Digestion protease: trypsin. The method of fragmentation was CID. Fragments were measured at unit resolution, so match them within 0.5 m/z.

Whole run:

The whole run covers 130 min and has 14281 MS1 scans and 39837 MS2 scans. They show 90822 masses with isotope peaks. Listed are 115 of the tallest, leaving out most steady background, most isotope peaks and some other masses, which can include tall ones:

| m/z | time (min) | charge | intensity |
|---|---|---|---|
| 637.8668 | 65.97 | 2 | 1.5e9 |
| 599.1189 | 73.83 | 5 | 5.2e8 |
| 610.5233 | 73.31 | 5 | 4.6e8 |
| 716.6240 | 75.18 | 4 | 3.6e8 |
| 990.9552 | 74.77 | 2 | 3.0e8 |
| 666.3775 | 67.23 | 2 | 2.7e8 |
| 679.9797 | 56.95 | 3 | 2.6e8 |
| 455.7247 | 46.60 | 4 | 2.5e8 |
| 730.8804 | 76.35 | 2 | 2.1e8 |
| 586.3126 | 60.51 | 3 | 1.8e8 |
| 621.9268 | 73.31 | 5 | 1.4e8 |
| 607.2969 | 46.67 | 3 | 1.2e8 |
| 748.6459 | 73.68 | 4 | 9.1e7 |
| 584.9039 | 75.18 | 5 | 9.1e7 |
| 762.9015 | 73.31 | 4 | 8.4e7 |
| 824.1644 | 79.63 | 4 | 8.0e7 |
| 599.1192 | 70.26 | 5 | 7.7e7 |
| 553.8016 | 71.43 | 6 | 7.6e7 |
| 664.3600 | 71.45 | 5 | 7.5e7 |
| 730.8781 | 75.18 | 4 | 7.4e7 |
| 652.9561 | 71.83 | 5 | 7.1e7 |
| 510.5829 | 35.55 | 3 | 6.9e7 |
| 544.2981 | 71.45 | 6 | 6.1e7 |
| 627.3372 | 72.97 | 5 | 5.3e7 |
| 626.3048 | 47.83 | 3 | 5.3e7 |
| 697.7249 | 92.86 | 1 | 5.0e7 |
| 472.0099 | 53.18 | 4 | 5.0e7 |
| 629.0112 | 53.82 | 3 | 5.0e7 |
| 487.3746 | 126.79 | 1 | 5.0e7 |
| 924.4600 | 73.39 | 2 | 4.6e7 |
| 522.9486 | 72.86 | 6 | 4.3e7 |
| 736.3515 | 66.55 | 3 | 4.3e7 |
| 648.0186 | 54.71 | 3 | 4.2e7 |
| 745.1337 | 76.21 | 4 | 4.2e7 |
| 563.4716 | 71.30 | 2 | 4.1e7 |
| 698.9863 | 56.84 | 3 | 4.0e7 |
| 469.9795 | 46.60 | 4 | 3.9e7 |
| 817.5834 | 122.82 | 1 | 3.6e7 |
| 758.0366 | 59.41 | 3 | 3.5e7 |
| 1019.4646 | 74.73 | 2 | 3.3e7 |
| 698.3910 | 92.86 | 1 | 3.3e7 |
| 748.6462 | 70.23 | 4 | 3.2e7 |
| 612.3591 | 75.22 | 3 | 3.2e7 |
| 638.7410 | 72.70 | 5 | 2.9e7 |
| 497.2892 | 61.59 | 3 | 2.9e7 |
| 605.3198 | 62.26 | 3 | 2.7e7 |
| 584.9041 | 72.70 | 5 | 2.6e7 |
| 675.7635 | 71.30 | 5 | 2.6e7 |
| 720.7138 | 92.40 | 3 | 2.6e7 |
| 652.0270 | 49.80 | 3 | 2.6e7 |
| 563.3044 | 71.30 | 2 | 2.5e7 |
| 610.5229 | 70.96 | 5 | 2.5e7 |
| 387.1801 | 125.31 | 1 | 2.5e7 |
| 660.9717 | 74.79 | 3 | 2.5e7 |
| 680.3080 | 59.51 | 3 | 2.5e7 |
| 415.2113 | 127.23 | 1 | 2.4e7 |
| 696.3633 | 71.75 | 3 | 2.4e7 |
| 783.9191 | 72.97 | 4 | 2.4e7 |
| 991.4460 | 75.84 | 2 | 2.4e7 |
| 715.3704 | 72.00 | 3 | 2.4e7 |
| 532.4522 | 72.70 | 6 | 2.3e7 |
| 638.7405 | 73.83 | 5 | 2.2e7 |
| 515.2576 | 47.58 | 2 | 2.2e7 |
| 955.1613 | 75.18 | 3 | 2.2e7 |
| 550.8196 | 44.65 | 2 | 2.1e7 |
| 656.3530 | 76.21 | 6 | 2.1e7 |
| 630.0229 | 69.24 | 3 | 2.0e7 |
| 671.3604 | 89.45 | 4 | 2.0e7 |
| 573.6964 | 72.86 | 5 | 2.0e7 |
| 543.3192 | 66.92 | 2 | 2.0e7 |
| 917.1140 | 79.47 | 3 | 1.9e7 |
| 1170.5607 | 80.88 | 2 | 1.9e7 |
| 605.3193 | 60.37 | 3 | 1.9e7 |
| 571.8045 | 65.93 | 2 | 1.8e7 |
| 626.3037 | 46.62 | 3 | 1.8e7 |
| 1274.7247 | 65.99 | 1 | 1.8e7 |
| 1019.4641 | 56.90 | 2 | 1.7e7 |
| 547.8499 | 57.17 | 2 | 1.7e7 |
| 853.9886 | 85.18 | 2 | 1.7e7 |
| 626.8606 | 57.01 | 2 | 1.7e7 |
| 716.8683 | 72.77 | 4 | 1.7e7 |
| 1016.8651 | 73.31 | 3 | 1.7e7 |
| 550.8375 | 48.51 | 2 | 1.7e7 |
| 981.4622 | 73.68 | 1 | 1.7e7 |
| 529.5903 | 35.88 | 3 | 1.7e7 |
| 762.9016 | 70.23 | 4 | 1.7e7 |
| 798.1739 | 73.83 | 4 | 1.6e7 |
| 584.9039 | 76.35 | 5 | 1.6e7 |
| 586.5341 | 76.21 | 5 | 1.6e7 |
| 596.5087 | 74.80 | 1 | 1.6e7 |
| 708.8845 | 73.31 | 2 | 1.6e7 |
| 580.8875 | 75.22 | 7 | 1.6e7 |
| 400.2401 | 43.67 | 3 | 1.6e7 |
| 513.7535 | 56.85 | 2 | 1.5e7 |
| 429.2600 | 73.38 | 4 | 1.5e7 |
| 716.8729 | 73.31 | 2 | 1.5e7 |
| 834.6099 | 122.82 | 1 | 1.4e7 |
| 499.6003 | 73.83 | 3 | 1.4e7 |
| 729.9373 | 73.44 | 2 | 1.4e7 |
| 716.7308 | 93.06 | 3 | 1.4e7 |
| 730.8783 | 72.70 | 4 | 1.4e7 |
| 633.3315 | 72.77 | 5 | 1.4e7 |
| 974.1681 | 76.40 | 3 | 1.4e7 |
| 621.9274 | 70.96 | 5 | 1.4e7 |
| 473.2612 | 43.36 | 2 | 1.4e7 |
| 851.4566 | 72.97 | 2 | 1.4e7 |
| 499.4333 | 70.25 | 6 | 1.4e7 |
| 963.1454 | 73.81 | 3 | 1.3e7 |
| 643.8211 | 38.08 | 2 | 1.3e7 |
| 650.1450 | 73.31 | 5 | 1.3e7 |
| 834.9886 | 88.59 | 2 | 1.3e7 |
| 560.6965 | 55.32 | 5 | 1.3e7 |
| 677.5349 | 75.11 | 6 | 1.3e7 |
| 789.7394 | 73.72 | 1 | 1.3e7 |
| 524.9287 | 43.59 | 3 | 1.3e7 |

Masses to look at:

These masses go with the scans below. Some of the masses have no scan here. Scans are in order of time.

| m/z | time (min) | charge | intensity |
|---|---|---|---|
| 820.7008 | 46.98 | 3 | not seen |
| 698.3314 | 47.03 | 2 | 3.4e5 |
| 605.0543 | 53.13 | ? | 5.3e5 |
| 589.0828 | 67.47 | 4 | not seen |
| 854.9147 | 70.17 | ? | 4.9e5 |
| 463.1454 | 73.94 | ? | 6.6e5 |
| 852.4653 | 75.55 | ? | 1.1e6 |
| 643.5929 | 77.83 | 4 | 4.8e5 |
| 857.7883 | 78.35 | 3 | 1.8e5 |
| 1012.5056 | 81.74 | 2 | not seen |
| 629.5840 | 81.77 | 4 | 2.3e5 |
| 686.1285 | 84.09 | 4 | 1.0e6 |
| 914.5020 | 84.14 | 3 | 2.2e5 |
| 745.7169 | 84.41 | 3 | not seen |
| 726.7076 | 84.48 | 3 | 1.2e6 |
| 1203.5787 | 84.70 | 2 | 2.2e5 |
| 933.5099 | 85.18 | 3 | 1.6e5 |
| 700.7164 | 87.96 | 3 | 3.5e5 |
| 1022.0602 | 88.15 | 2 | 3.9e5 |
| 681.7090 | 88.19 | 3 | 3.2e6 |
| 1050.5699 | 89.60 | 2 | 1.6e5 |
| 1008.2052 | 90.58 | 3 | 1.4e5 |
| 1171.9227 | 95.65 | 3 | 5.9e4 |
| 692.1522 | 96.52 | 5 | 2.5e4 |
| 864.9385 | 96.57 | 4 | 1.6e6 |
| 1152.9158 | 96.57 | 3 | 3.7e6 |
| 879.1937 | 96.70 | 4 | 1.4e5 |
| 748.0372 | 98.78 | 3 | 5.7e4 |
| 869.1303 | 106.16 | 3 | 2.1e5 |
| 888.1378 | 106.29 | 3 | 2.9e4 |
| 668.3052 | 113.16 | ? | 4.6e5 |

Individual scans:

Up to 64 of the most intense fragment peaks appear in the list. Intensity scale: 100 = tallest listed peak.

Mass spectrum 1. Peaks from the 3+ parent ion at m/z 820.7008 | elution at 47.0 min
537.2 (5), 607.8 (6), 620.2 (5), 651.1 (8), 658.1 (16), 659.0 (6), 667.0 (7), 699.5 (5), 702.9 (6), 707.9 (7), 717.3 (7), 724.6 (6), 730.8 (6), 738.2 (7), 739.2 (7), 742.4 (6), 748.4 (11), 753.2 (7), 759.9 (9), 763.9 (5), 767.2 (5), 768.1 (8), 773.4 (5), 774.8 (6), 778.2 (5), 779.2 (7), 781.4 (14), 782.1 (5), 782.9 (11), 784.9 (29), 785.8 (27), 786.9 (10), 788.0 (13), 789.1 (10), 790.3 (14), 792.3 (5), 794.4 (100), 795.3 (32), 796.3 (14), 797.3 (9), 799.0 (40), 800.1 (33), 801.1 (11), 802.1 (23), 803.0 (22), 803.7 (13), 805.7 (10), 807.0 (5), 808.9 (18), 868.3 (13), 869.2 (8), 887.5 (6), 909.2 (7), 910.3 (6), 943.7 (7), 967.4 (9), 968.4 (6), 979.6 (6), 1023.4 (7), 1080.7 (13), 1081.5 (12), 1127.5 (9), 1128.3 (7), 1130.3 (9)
Assignment: EAVDSALRVNNYC[+57.0215]VDC[+57.0215]EETSK via the M+1 peak - almost certain
Peaks accounted for:
y18²⁺ 1080.7
y7 868.3
y19²⁺ 1130.3
y12²⁺ 759.9
y8 967.4
y9 1127.5
y7 M+1 869.2
b12²⁺ 667.0
y9 M+1 1128.3
y16²⁺ 979.6
y14²⁺ 887.5
y11²⁺ 702.9
y8 M+1 968.4

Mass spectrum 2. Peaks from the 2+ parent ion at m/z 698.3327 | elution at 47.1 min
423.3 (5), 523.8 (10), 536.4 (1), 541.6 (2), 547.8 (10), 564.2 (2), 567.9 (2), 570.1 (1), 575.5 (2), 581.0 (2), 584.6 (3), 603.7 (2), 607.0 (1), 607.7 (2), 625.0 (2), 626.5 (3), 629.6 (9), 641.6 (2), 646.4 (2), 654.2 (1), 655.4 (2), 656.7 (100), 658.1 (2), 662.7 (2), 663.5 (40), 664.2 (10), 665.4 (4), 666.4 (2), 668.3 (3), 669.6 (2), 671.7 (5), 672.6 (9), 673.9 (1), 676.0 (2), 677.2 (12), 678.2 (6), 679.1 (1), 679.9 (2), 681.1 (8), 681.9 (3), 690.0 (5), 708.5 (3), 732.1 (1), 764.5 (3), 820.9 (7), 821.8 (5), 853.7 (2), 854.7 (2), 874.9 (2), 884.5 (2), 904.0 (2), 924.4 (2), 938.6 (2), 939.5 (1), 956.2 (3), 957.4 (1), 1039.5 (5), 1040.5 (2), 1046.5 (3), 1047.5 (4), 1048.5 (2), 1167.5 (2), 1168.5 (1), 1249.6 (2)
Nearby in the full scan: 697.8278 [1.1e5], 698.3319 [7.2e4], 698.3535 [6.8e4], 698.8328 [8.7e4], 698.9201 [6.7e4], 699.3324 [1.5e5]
Assignment: NNQDC[+57.0215]VEIYIK - highly likely
Peaks accounted for:
y3 423.3
y8 1039.5
y6 764.5
y8 M+1 1040.5

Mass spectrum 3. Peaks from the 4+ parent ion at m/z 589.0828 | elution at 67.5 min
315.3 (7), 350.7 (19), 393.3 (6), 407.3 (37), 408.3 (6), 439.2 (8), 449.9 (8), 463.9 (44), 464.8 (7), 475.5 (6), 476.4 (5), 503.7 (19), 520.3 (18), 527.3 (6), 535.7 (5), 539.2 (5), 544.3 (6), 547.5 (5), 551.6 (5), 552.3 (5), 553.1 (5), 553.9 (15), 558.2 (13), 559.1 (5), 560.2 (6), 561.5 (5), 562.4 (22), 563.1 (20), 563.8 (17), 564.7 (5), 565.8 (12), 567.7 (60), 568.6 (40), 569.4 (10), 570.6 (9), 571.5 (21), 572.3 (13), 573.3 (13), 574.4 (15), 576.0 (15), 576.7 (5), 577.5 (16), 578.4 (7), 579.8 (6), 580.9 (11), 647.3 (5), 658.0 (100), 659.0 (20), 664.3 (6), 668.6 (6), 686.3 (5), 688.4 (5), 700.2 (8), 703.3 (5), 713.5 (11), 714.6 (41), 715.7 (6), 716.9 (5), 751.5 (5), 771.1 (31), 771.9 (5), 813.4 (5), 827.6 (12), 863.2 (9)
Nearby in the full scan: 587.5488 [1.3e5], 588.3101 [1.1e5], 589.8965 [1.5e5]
Assignment: not identified

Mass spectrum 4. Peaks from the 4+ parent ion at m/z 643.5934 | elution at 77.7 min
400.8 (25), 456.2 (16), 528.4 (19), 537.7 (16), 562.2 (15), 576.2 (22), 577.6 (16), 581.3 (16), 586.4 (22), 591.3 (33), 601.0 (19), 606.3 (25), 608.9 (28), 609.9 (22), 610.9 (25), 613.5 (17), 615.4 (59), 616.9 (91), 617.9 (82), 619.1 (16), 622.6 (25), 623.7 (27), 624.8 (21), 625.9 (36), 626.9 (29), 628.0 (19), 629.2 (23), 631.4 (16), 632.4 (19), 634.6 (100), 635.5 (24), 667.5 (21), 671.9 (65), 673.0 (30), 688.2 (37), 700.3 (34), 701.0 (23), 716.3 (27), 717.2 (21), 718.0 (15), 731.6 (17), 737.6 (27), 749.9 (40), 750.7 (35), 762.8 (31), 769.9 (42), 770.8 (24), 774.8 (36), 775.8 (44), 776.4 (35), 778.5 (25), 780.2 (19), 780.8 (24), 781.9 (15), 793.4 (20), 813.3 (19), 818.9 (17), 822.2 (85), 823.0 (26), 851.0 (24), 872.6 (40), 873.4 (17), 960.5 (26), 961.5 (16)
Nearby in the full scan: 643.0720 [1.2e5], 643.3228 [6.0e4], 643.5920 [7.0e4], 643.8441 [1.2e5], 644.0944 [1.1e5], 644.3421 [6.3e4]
Assignment: unassigned

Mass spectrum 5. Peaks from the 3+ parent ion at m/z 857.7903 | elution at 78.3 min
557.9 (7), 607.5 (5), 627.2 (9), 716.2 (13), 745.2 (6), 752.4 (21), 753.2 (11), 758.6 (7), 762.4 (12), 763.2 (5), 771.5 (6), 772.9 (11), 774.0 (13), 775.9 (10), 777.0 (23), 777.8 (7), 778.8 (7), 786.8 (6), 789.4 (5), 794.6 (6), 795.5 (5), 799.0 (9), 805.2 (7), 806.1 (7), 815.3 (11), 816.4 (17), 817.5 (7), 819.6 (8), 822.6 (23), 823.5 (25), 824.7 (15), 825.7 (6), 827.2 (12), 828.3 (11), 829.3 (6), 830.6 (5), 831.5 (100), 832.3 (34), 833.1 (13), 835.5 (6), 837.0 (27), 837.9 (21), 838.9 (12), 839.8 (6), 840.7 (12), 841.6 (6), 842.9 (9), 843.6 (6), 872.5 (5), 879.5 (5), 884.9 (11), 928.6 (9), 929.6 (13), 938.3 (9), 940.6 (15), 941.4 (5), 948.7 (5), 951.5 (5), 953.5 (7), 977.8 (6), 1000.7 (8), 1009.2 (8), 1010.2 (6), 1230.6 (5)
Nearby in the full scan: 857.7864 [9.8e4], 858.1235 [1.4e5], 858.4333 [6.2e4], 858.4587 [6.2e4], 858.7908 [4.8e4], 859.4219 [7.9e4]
Assignment: [+57.0215]-VFNHC[+57.0215]LTGSGVIDWLVSNKLVR - less likely; or VFNH[+57.0215]C[+57.0215]LTGSGVIDWLVSNKLVR - less likely
The peaks do not settle the modification site.
Peaks accounted for, taking the likeliest candidate:
y6 716.2
y7 815.3
y8 or b16²⁺ 928.6
y18²⁺ 1009.2
y16²⁺ 872.5

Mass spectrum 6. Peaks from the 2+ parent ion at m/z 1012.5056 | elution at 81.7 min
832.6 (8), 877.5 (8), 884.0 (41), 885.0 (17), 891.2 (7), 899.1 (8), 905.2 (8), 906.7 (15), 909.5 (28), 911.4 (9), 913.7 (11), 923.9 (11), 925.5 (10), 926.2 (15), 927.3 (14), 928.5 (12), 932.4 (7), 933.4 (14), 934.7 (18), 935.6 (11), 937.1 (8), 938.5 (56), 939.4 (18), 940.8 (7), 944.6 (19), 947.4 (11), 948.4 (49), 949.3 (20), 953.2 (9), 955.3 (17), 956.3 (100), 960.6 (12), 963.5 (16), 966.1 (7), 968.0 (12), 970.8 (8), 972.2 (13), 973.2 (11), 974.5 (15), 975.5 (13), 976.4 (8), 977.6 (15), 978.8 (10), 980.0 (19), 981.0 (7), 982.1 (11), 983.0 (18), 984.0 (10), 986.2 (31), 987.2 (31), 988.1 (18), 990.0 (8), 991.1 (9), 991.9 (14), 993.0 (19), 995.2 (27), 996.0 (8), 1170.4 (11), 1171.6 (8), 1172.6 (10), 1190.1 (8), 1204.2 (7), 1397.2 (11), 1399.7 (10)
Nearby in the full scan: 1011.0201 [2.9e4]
Assignment: [+57.0215]-SLPASLVEPDFVMTDFAK - about even
Peaks accounted for:
y16²⁺ 884.0
y10 1170.4
y10 M+1 1171.6
y17²⁺ 940.8

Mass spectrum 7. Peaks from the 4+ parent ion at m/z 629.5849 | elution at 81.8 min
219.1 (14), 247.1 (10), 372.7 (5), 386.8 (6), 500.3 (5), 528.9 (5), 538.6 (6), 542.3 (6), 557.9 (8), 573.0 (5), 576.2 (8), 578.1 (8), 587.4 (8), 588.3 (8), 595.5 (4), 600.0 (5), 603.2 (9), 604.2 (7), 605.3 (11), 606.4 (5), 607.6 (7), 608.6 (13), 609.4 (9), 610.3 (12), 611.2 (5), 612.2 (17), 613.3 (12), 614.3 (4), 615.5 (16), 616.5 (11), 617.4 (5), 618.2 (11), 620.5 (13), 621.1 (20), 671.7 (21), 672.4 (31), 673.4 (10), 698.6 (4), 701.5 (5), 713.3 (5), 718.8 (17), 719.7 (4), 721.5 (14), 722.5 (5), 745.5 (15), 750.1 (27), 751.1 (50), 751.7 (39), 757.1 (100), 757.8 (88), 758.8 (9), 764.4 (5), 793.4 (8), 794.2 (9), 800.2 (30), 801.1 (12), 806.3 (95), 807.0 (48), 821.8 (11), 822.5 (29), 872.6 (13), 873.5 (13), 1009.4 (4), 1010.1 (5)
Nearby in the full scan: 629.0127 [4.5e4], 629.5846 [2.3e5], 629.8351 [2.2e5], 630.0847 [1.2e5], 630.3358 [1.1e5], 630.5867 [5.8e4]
Assignment: VFN[+0.9840]HC[+57.0215]LTGSGVIDWLVSNKLVR - highly likely
Peaks accounted for:
y20³⁺ 757.1
y21³⁺ 806.3
y13²⁺ 750.1
y11²⁺ 671.7
y19³⁺ 718.8
y10²⁺ 615.5
y12²⁺ 721.5
a2 219.1
b7 873.5
y16²⁺ 872.6
b2 247.1
b11²⁺ 587.4
y14²⁺ 793.4
y9²⁺ 557.9
b6²⁺ 386.8
b13²⁺ 701.5
y18²⁺ 1009.4

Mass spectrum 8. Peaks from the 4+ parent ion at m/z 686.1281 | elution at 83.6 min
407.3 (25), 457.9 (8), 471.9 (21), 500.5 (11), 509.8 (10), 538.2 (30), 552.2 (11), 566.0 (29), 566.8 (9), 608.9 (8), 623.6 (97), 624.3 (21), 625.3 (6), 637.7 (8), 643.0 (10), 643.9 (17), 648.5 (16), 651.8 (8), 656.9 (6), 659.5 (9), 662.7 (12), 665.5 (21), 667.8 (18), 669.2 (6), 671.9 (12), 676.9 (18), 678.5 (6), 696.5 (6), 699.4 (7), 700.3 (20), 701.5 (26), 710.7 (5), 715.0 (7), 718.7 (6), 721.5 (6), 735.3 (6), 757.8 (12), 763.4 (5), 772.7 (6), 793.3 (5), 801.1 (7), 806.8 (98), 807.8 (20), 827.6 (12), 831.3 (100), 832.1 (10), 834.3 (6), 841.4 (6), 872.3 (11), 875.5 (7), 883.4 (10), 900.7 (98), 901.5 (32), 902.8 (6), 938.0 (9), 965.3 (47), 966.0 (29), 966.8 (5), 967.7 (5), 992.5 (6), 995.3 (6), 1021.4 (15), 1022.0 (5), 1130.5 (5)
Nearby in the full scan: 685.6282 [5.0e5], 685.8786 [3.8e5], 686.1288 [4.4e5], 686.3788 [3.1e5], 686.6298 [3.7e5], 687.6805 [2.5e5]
Assignment: SRDIEVLEGMPLFAELSGNLVPVKK - highly likely
Peaks accounted for:
y15²⁺ 806.8
y17²⁺ 900.7
y18²⁺ 965.3
y15³⁺ 538.2
b10²⁺ 566.0
y13²⁺ 701.5
b7²⁺ 407.3
y6-H2O 665.5
b6 700.3
y18³⁺ 643.9
y21³⁺ or y14²⁺ 757.8
b9²⁺ 500.5
y16²⁺ 872.3
b10 1130.5

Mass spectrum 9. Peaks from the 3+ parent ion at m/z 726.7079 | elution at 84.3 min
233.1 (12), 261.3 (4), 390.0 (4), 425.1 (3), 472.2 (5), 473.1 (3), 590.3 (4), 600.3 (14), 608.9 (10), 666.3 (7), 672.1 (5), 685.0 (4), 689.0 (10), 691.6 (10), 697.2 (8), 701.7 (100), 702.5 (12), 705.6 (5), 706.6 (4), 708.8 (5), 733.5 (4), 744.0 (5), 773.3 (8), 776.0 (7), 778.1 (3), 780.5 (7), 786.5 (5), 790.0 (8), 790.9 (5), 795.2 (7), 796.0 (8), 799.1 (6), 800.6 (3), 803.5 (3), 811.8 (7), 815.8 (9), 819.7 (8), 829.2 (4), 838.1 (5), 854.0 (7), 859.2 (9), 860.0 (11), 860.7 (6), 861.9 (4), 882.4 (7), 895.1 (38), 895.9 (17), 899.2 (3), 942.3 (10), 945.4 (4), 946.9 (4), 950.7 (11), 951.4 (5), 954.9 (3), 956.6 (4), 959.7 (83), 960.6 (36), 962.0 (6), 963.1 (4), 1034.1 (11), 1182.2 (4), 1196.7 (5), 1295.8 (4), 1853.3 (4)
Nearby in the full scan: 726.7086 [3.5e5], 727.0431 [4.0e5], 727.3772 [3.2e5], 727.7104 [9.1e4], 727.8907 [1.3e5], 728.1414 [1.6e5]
Assignment: LFEAEEQDLFKDIQSLPR - almost certain
Peaks accounted for:
y16²⁺ 959.7
y15²⁺ 895.1
y5 600.3
a2 233.1
y16-H2O²⁺ 950.7
y17³⁺ 689.0
y10²⁺ 608.9
y14²⁺ 859.2
b13²⁺ 790.0
b14²⁺ 854.0
y13²⁺ 795.2
y4 472.2
b2 261.3
y8 956.6
b12²⁺ 733.5
b5 590.3

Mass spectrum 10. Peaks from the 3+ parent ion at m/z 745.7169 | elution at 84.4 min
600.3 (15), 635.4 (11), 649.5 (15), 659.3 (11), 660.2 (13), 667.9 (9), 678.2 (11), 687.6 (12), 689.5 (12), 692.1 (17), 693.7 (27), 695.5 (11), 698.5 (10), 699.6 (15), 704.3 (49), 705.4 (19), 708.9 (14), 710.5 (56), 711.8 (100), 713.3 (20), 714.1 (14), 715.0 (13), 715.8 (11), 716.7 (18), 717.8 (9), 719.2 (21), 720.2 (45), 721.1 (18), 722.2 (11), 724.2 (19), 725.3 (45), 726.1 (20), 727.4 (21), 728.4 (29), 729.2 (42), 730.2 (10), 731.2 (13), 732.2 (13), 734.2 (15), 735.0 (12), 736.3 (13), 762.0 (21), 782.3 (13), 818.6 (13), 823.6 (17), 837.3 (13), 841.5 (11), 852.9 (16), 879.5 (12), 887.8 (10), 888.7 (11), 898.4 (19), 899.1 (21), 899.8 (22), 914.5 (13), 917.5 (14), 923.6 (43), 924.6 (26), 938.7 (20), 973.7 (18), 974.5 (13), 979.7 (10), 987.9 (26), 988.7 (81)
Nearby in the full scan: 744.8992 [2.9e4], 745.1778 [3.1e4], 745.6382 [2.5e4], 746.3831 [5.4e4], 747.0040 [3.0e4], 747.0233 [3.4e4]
Assignment: LFEAEE[+57.0215]QDLFKDIQSLPR - less likely; or LFEAEEQD[+57.0215]LFKDIQSLPR - less likely; or LFEAEEQDLFK[+57.0215]DIQSLPR - less likely
The peaks do not settle the modification site.
Peaks accounted for, taking the likeliest candidate:
b11²⁺ 704.3
y15²⁺ 923.6
b12²⁺ 762.0
y13²⁺ 823.6
y5 600.3
b13²⁺ 818.6

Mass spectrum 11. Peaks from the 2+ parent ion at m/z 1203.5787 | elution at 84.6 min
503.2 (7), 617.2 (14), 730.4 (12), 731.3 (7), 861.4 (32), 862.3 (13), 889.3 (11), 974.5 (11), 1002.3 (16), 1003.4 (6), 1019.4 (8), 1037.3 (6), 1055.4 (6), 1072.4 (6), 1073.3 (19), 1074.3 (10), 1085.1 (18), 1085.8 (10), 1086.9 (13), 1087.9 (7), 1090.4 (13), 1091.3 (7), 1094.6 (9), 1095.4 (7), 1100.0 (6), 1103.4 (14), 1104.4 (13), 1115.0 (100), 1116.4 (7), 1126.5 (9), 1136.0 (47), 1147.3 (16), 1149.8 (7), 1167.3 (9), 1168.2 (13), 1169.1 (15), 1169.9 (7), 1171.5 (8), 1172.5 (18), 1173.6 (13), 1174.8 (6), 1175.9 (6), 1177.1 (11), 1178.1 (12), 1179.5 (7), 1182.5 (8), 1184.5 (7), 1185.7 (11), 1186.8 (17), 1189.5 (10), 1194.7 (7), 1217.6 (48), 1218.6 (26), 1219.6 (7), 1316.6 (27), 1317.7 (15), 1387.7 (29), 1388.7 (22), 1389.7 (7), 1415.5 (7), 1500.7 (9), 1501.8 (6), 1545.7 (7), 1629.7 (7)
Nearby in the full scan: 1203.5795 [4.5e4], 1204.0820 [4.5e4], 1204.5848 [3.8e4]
Assignment: QQDFEEELAVNEIMLNNLEK - almost certain
Peaks accounted for:
y10 1217.6
y7 861.4
y12 1387.7
y11 1316.6
y10 M+1 1218.6
y12 M+1 1388.7
b9-NH3 1073.3
b10-NH3 1172.5
b8-NH3 1002.3
y11 M+1 1317.7
y5 617.2
y9 1103.4
b10-NH3 M+1 1173.6
y7 M+1 862.3
b9 1090.4
y6 730.4
b7-NH3 889.3
y8 974.5
b9-NH3 M+1 1074.3
b10 1189.5
y13 1500.7
b8 1019.4
b10-H2O 1171.5
p-H2O²⁺ 1194.7
b12-NH3 1415.5
y4 503.2
y14 1629.7
b9 M+1 1091.3
b13 1545.7
y6 M+1 731.3
b8-NH3 M+1 1003.4
y13 M+1 1501.8
b9-H2O 1072.4

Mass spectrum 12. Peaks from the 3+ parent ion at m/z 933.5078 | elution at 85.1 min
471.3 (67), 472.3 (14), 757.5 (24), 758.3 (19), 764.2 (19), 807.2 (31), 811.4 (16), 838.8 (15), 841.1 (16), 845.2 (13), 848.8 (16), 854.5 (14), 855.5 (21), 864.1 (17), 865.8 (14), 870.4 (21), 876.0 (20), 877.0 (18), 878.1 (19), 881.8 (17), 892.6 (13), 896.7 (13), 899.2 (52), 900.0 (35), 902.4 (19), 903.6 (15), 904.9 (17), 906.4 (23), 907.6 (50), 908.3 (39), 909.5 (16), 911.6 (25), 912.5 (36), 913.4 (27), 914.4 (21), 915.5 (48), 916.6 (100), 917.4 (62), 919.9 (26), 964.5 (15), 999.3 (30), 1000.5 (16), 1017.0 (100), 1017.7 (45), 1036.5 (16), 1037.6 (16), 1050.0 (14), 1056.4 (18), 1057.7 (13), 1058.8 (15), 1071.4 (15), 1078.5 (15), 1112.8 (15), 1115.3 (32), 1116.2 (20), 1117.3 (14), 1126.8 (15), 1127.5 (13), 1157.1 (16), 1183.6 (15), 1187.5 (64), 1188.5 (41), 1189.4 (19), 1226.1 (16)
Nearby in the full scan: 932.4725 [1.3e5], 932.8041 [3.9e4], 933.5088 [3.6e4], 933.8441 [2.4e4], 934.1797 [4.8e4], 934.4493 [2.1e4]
Assignment: [+57.0215]-SRDIEVLEGMPLFAELSGNLVPVKK - less likely; or SRDIE[+57.0215]VLEGMPLFAELSGNLVPVKK - less likely; or SRD[+57.0215]IEVLEGMPLFAELSGNLVPVKK - less likely
The peaks do not settle the modification site.
Peaks accounted for, taking the likeliest candidate:
y4 471.3
b10 1187.5
b10 M+1 1188.5
b20²⁺ 1115.3
b7 870.4
b9 1056.4
y11 1183.6
y8 854.5
y4 M+1 472.3

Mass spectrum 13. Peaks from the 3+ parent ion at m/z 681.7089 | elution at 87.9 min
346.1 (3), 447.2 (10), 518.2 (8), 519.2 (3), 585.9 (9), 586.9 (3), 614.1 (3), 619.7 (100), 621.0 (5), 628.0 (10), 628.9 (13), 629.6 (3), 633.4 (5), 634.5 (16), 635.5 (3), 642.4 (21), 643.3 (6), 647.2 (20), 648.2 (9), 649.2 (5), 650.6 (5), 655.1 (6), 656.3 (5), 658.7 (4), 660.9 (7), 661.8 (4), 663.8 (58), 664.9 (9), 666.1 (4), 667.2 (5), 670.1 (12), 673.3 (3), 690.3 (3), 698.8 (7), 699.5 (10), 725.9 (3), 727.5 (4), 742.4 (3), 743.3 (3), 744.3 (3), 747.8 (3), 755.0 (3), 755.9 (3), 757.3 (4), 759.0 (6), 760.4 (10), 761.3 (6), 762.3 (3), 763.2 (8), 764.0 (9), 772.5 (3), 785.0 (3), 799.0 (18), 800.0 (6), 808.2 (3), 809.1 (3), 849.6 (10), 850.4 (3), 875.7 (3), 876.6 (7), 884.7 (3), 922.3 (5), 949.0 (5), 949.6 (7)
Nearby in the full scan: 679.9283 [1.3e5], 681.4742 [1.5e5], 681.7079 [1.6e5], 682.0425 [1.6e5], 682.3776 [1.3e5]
Assignment: LSEVANLWKELLEATAQK - almost certain
Peaks accounted for:
b11²⁺ 642.4
y6 647.2
b14²⁺ or y14-H2O²⁺ 799.0
y4 447.2
y7 760.4
b15²⁺ 849.6
y6 M+1 648.2
b10²⁺ 585.9
y5 518.2
y7 M+1 761.3
y5 M+1 519.2
y3 346.1

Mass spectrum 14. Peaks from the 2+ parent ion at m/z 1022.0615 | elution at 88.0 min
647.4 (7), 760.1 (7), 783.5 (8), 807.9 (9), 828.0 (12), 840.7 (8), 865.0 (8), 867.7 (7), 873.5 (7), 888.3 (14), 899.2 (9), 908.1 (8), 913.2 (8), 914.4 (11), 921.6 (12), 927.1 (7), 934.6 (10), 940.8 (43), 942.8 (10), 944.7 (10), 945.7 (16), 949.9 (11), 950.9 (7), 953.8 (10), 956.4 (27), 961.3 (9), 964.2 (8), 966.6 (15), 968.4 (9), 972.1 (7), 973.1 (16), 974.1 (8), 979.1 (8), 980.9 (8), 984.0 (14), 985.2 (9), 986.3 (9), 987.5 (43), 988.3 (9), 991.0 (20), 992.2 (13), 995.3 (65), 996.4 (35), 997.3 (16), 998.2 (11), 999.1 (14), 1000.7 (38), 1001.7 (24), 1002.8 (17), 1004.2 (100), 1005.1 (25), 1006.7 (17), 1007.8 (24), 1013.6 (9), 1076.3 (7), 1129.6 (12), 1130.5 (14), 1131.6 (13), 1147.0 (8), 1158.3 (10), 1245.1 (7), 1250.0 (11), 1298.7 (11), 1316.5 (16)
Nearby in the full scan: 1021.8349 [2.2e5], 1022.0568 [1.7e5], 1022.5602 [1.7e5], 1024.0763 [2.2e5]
Assignment: LSEVANLWKELLEATAQK - highly likely
Peaks accounted for:
y11 1316.5
y10 1130.5
y14²⁺ 807.9
y7 760.1
y8 873.5
y6 647.4

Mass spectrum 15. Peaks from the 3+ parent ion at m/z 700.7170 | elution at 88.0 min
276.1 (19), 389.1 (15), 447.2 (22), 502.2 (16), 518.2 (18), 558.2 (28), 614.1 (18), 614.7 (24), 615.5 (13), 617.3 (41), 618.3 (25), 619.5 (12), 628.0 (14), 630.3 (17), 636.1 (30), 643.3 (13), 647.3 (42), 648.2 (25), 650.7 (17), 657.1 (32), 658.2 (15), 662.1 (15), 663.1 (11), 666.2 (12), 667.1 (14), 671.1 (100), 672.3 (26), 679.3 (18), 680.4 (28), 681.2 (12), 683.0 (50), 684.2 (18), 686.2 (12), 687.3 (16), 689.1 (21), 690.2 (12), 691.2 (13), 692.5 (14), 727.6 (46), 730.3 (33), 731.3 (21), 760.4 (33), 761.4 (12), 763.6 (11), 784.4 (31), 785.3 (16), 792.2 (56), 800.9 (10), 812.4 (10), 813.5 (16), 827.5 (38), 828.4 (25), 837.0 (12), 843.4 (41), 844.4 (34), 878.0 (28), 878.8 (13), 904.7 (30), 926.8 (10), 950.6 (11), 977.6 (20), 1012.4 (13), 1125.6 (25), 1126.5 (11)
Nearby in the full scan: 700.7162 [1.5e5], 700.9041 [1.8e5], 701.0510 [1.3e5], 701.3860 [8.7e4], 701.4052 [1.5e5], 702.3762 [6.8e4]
Assignment: LSEVANLWK[+57.0215]ELLEATAQK - less likely; or LSEVANLWKE[+57.0215]LLEATAQK - less likely; or [+57.0215]-LSEVANLWKELLEATAQK - less likely
The peaks do not settle the modification site.
Peaks accounted for, taking the likeliest candidate:
b11²⁺ 671.1
b13²⁺ 792.2
b12²⁺ 727.6
y6 647.3
b14²⁺ 827.5
y7 760.4
b16-H2O²⁺ 904.7
b15²⁺ 878.0
y14³⁺ 558.2
y4 447.2
b17²⁺ 977.6
b6 or b10²⁺ 614.1
y5 518.2
y6-NH3 630.3
y9²⁺ 502.2
y11²⁺ 687.3
y7 M+1 761.4
y16²⁺ 950.6
y13²⁺ 800.9

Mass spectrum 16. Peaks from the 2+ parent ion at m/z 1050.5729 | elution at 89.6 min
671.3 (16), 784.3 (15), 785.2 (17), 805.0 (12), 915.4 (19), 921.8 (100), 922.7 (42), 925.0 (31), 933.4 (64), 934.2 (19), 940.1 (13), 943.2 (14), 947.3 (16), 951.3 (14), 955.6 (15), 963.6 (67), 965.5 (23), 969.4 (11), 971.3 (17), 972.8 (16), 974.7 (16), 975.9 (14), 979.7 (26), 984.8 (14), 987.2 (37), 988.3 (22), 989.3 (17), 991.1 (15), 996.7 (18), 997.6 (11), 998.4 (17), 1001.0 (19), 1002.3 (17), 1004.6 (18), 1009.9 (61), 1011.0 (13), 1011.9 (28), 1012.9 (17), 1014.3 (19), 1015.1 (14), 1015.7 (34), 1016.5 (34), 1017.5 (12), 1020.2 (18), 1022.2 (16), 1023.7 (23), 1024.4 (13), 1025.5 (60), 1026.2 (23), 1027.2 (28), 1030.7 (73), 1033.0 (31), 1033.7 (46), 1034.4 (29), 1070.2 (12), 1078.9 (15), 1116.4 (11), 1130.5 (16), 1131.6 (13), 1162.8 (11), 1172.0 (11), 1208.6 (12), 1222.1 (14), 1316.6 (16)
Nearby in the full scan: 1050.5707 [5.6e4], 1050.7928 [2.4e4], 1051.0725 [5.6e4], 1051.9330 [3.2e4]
Assignment: [+57.0215]-LSEVANLWKELLEATAQK - less likely
Peaks accounted for:
y10 1130.5
b6 671.3
y11 1316.6
b7 784.3
y10 M+1 1131.6

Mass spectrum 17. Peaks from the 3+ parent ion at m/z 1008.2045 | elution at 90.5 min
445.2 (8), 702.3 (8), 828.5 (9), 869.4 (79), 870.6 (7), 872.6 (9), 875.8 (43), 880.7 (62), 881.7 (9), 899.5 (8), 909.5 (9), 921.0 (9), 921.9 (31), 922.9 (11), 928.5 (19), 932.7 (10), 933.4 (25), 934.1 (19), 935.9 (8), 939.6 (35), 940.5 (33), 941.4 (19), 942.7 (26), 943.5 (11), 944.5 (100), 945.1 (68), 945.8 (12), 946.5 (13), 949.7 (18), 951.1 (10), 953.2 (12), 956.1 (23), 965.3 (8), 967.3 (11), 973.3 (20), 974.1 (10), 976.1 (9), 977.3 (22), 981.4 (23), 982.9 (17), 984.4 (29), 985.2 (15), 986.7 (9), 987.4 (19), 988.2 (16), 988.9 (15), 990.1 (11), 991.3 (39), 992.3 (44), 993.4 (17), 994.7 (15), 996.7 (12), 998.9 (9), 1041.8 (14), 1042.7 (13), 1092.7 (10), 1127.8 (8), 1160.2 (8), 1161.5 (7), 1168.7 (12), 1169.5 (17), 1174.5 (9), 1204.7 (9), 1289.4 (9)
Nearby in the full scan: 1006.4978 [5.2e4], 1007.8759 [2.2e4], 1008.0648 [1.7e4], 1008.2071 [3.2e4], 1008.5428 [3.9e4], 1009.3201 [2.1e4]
Assignment: AQNVTLEAILQNATSDNPVVQLSAVQAAR via the M+1 peak - less likely
Peaks accounted for:
y20²⁺ 1041.8
y16²⁺ 828.5
y18²⁺ 921.0
b25²⁺ 1289.4
y7 702.3
y4 445.2

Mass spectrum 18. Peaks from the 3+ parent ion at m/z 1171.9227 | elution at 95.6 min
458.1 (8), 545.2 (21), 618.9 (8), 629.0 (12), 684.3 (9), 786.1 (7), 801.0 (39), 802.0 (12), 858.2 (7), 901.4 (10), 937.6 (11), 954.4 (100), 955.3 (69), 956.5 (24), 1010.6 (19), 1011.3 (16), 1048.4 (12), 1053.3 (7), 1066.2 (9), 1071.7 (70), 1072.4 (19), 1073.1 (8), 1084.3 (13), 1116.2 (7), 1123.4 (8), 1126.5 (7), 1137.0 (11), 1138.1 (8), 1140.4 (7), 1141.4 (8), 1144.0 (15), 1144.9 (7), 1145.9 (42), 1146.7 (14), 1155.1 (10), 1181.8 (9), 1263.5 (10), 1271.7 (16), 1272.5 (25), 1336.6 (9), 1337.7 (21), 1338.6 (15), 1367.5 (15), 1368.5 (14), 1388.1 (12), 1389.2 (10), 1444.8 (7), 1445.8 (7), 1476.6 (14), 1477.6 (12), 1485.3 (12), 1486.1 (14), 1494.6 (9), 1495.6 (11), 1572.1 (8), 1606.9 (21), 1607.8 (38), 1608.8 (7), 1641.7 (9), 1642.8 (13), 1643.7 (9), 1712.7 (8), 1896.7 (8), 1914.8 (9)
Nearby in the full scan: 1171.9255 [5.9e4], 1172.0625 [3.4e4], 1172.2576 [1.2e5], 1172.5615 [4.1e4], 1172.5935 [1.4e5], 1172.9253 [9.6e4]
Assignment: AATAPLLEAVD[+57.0215]NLSAFASNPEFSSVPAQISPEGR - less likely; or [+57.0215]-AATAPLLEAVDNLSAFASNPEFSSVPAQISPEGR - less likely
The peaks do not settle the modification site.
Peaks accounted for, taking the likeliest candidate:
y9 954.4
y9 M+1 955.3
y22²⁺ 1145.9
y15²⁺ 801.0
y5 545.2
y19²⁺ 1010.6
b25-H2O²⁺ 1271.7
b22²⁺ 1144.0
b29²⁺ 1485.3
y22-H2O²⁺ 1137.0
b10 937.6
y28²⁺ 1495.6
y17²⁺ 901.4
b13 1336.6
b16 or b32²⁺ 1641.7
b15 1494.6
y4 458.1
y11 1140.4
y16²⁺ 858.2
y10 1053.3

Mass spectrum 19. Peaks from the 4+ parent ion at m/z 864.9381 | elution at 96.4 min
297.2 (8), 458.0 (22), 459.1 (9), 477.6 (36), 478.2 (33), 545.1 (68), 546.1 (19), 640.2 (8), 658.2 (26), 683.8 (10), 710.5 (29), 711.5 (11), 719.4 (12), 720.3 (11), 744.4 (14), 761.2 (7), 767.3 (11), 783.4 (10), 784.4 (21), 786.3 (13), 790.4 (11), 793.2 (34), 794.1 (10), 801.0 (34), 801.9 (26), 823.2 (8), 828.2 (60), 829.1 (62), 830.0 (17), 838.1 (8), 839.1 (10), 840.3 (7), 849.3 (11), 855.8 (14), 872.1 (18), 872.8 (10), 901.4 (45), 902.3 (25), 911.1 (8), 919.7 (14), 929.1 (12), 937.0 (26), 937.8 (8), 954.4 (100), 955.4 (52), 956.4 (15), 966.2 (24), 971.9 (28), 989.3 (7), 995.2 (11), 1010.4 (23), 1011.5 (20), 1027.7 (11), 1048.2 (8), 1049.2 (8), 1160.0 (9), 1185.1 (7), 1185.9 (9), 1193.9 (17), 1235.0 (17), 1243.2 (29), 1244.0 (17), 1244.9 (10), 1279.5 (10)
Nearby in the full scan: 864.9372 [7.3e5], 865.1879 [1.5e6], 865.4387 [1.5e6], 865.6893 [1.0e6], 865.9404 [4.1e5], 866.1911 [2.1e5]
Assignment: AATAPLLEAVDNLSAFASNPEFSSVPAQISPEGR - highly likely
Peaks accounted for:
y9 954.4
y5 545.1
b17²⁺ 828.2
y9 M+1 955.4
y17²⁺ 901.4
y9²⁺ 477.6
y15²⁺ 801.0
b25-H2O²⁺ 1243.2
y18²⁺ 937.0
y6 658.2
y19²⁺ 1010.4
y4 458.0
y5 M+1 546.1
b18²⁺ 872.1
y7 786.3
b19²⁺ 929.1
b8 767.3
b13 1279.5
y4 M+1 459.1
b9 838.1

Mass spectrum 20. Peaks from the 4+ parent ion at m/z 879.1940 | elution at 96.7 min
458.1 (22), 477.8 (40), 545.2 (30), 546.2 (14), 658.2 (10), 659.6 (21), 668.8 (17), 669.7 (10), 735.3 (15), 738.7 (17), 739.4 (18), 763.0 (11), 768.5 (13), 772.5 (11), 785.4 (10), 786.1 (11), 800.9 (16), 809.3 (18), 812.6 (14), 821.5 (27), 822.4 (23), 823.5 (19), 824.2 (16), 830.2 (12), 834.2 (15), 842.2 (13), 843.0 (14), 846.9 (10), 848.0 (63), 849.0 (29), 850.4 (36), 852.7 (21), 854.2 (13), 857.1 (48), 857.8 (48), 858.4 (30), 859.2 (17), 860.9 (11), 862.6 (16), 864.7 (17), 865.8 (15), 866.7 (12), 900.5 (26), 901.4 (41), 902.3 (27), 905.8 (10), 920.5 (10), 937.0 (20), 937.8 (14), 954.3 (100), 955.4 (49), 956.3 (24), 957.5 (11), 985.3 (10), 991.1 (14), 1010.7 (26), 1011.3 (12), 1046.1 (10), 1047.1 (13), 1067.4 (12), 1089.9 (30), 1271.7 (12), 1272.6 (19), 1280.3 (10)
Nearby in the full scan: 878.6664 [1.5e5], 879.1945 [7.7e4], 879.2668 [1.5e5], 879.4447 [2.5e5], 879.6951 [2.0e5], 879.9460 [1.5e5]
Assignment: no reliable match

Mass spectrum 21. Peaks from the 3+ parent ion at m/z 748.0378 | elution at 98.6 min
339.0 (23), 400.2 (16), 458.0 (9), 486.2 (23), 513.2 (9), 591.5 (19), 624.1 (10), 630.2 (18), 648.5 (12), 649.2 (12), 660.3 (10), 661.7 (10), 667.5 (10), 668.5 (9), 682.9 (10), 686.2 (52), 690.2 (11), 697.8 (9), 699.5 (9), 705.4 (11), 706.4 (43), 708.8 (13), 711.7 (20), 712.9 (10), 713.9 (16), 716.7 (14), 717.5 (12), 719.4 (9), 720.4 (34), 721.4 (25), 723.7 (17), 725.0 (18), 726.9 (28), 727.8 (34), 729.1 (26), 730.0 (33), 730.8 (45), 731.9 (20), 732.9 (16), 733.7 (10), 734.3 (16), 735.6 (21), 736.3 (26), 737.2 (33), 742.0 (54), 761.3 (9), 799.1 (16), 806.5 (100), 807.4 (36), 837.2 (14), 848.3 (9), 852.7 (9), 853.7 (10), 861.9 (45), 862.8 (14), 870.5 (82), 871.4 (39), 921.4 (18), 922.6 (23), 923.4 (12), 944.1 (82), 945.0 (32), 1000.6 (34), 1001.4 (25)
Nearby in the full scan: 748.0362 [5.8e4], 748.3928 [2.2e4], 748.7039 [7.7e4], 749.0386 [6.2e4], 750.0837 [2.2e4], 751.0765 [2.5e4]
Assignment: QNLFQEADDFLC[+57.0215]TFLPRK - almost certain
Peaks accounted for:
y13²⁺ 806.5
y15²⁺ 944.1
y14²⁺ 870.5
y11²⁺ 706.4
y16²⁺ 1000.6
y9²⁺ 591.5
y7 921.4
y3 400.2
y5 660.3
y6 761.3
y4 513.2

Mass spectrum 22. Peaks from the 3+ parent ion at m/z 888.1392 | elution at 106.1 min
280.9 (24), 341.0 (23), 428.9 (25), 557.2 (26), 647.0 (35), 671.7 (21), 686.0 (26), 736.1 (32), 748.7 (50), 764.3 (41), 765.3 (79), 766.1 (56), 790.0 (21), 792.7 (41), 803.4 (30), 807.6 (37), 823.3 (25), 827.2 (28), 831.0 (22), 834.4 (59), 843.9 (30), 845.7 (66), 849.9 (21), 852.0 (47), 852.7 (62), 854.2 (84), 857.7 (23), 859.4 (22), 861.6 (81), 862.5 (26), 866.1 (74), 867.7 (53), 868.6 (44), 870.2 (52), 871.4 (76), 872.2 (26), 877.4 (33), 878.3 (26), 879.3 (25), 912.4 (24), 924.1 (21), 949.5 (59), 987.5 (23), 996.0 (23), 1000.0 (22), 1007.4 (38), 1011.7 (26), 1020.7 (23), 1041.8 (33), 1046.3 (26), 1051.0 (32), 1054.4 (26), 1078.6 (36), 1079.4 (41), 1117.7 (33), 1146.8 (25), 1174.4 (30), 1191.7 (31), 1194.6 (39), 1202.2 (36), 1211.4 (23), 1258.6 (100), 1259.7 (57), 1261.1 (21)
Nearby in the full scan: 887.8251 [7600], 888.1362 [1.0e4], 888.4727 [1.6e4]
Assignment: [+57.0215]-IEKELEAVC[+57.0215]QDVLSLLDNYLIK - less likely
Peaks accounted for:
b21²⁺ 1258.6
y6 765.3
b16²⁺ 949.5
b7 870.2
b13²⁺ 792.7
b17²⁺ 1007.4
b20²⁺ 1202.2
y9 1078.6
b12²⁺ 736.1
y10 1191.7
b4 557.2

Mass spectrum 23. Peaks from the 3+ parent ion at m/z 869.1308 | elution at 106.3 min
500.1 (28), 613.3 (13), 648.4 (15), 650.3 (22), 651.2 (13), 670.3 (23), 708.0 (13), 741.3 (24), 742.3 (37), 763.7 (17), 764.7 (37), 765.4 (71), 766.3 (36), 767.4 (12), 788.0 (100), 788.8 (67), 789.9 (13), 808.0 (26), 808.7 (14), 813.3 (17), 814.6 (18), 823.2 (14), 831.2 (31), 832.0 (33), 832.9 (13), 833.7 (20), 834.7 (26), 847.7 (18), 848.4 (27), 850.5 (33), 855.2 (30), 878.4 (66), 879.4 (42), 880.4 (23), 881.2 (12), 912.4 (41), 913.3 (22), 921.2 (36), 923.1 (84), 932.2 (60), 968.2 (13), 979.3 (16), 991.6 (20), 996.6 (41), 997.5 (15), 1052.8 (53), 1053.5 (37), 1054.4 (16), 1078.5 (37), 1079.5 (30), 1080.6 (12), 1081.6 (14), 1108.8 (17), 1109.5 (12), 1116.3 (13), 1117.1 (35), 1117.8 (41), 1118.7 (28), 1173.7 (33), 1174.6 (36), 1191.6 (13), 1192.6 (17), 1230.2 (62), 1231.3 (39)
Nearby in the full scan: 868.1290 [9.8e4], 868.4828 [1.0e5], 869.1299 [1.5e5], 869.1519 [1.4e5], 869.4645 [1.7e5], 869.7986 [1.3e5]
Assignment: IEKELEAVC[+57.0215]QDVLSLLDNYLIK - almost certain
Peaks accounted for:
y6 765.4
y7 878.4
b21²⁺ 1230.2
y7 M+1 879.4
y19²⁺ 1117.8
b8 912.4
y9 1078.5
b6 742.3
y18²⁺ 1053.5
b13²⁺ 764.7
b16²⁺ 921.2
y6 M+1 766.3
b19²⁺ 1117.1
b20²⁺ 1173.7
y9 M+1 1079.5
b4 500.1
b14²⁺ 808.0
b8 M+1 913.3
y5 650.3
y8 991.6
y14²⁺ 847.7
b7 813.3
b5 613.3
y10 1191.6
b12²⁺ 708.0

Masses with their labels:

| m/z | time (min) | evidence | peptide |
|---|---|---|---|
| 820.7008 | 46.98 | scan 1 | EAVDSALRVNNYC[+57.0215]VDC[+57.0215]EETSK via the M+1 peak |
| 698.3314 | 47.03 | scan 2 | NNQDC[+57.0215]VEIYIK |
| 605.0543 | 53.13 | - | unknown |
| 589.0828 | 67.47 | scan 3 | unknown |
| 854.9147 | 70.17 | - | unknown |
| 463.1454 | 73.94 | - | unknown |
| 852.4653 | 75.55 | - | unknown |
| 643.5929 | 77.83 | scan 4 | unknown |
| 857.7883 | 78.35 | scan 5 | [+57.0215]-VFNHC[+57.0215]LTGSGVIDWLVSNKLVR (only a guess) |
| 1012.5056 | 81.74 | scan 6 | [+57.0215]-SLPASLVEPDFVMTDFAK (only a guess) |
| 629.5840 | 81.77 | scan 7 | VFN[+0.9840]HC[+57.0215]LTGSGVIDWLVSNKLVR |
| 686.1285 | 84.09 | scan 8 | SRDIEVLEGMPLFAELSGNLVPVKK |
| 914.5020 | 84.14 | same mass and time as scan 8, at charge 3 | SRDIEVLEGMPLFAELSGNLVPVKK |
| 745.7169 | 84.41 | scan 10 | LFEAEE[+57.0215]QDLFKDIQSLPR (only a guess) |
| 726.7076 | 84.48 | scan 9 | LFEAEEQDLFKDIQSLPR |
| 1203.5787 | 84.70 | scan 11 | QQDFEEELAVNEIMLNNLEK |
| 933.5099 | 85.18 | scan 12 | [+57.0215]-SRDIEVLEGMPLFAELSGNLVPVKK (only a guess) |
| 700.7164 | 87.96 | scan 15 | LSEVANLWK[+57.0215]ELLEATAQK (only a guess) |
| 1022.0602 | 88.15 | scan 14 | LSEVANLWKELLEATAQK |
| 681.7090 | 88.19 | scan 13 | LSEVANLWKELLEATAQK |
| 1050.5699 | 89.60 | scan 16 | [+57.0215]-LSEVANLWKELLEATAQK (only a guess) |
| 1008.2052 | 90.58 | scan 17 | AQNVTLEAILQNATSDNPVVQLSAVQAAR via the M+1 peak (only a guess) |
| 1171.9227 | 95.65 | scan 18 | AATAPLLEAVD[+57.0215]NLSAFASNPEFSSVPAQISPEGR (only a guess) |
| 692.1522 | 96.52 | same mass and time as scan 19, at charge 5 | AATAPLLEAVDNLSAFASNPEFSSVPAQISPEGR |
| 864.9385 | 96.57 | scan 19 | AATAPLLEAVDNLSAFASNPEFSSVPAQISPEGR |
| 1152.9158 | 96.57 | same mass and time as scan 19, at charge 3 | AATAPLLEAVDNLSAFASNPEFSSVPAQISPEGR |
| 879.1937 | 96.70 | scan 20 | unknown |
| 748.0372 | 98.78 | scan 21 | QNLFQEADDFLC[+57.0215]TFLPRK |
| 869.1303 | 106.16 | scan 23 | IEKELEAVC[+57.0215]QDVLSLLDNYLIK |
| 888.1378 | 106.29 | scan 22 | [+57.0215]-IEKELEAVC[+57.0215]QDVLSLLDNYLIK (only a guess) |
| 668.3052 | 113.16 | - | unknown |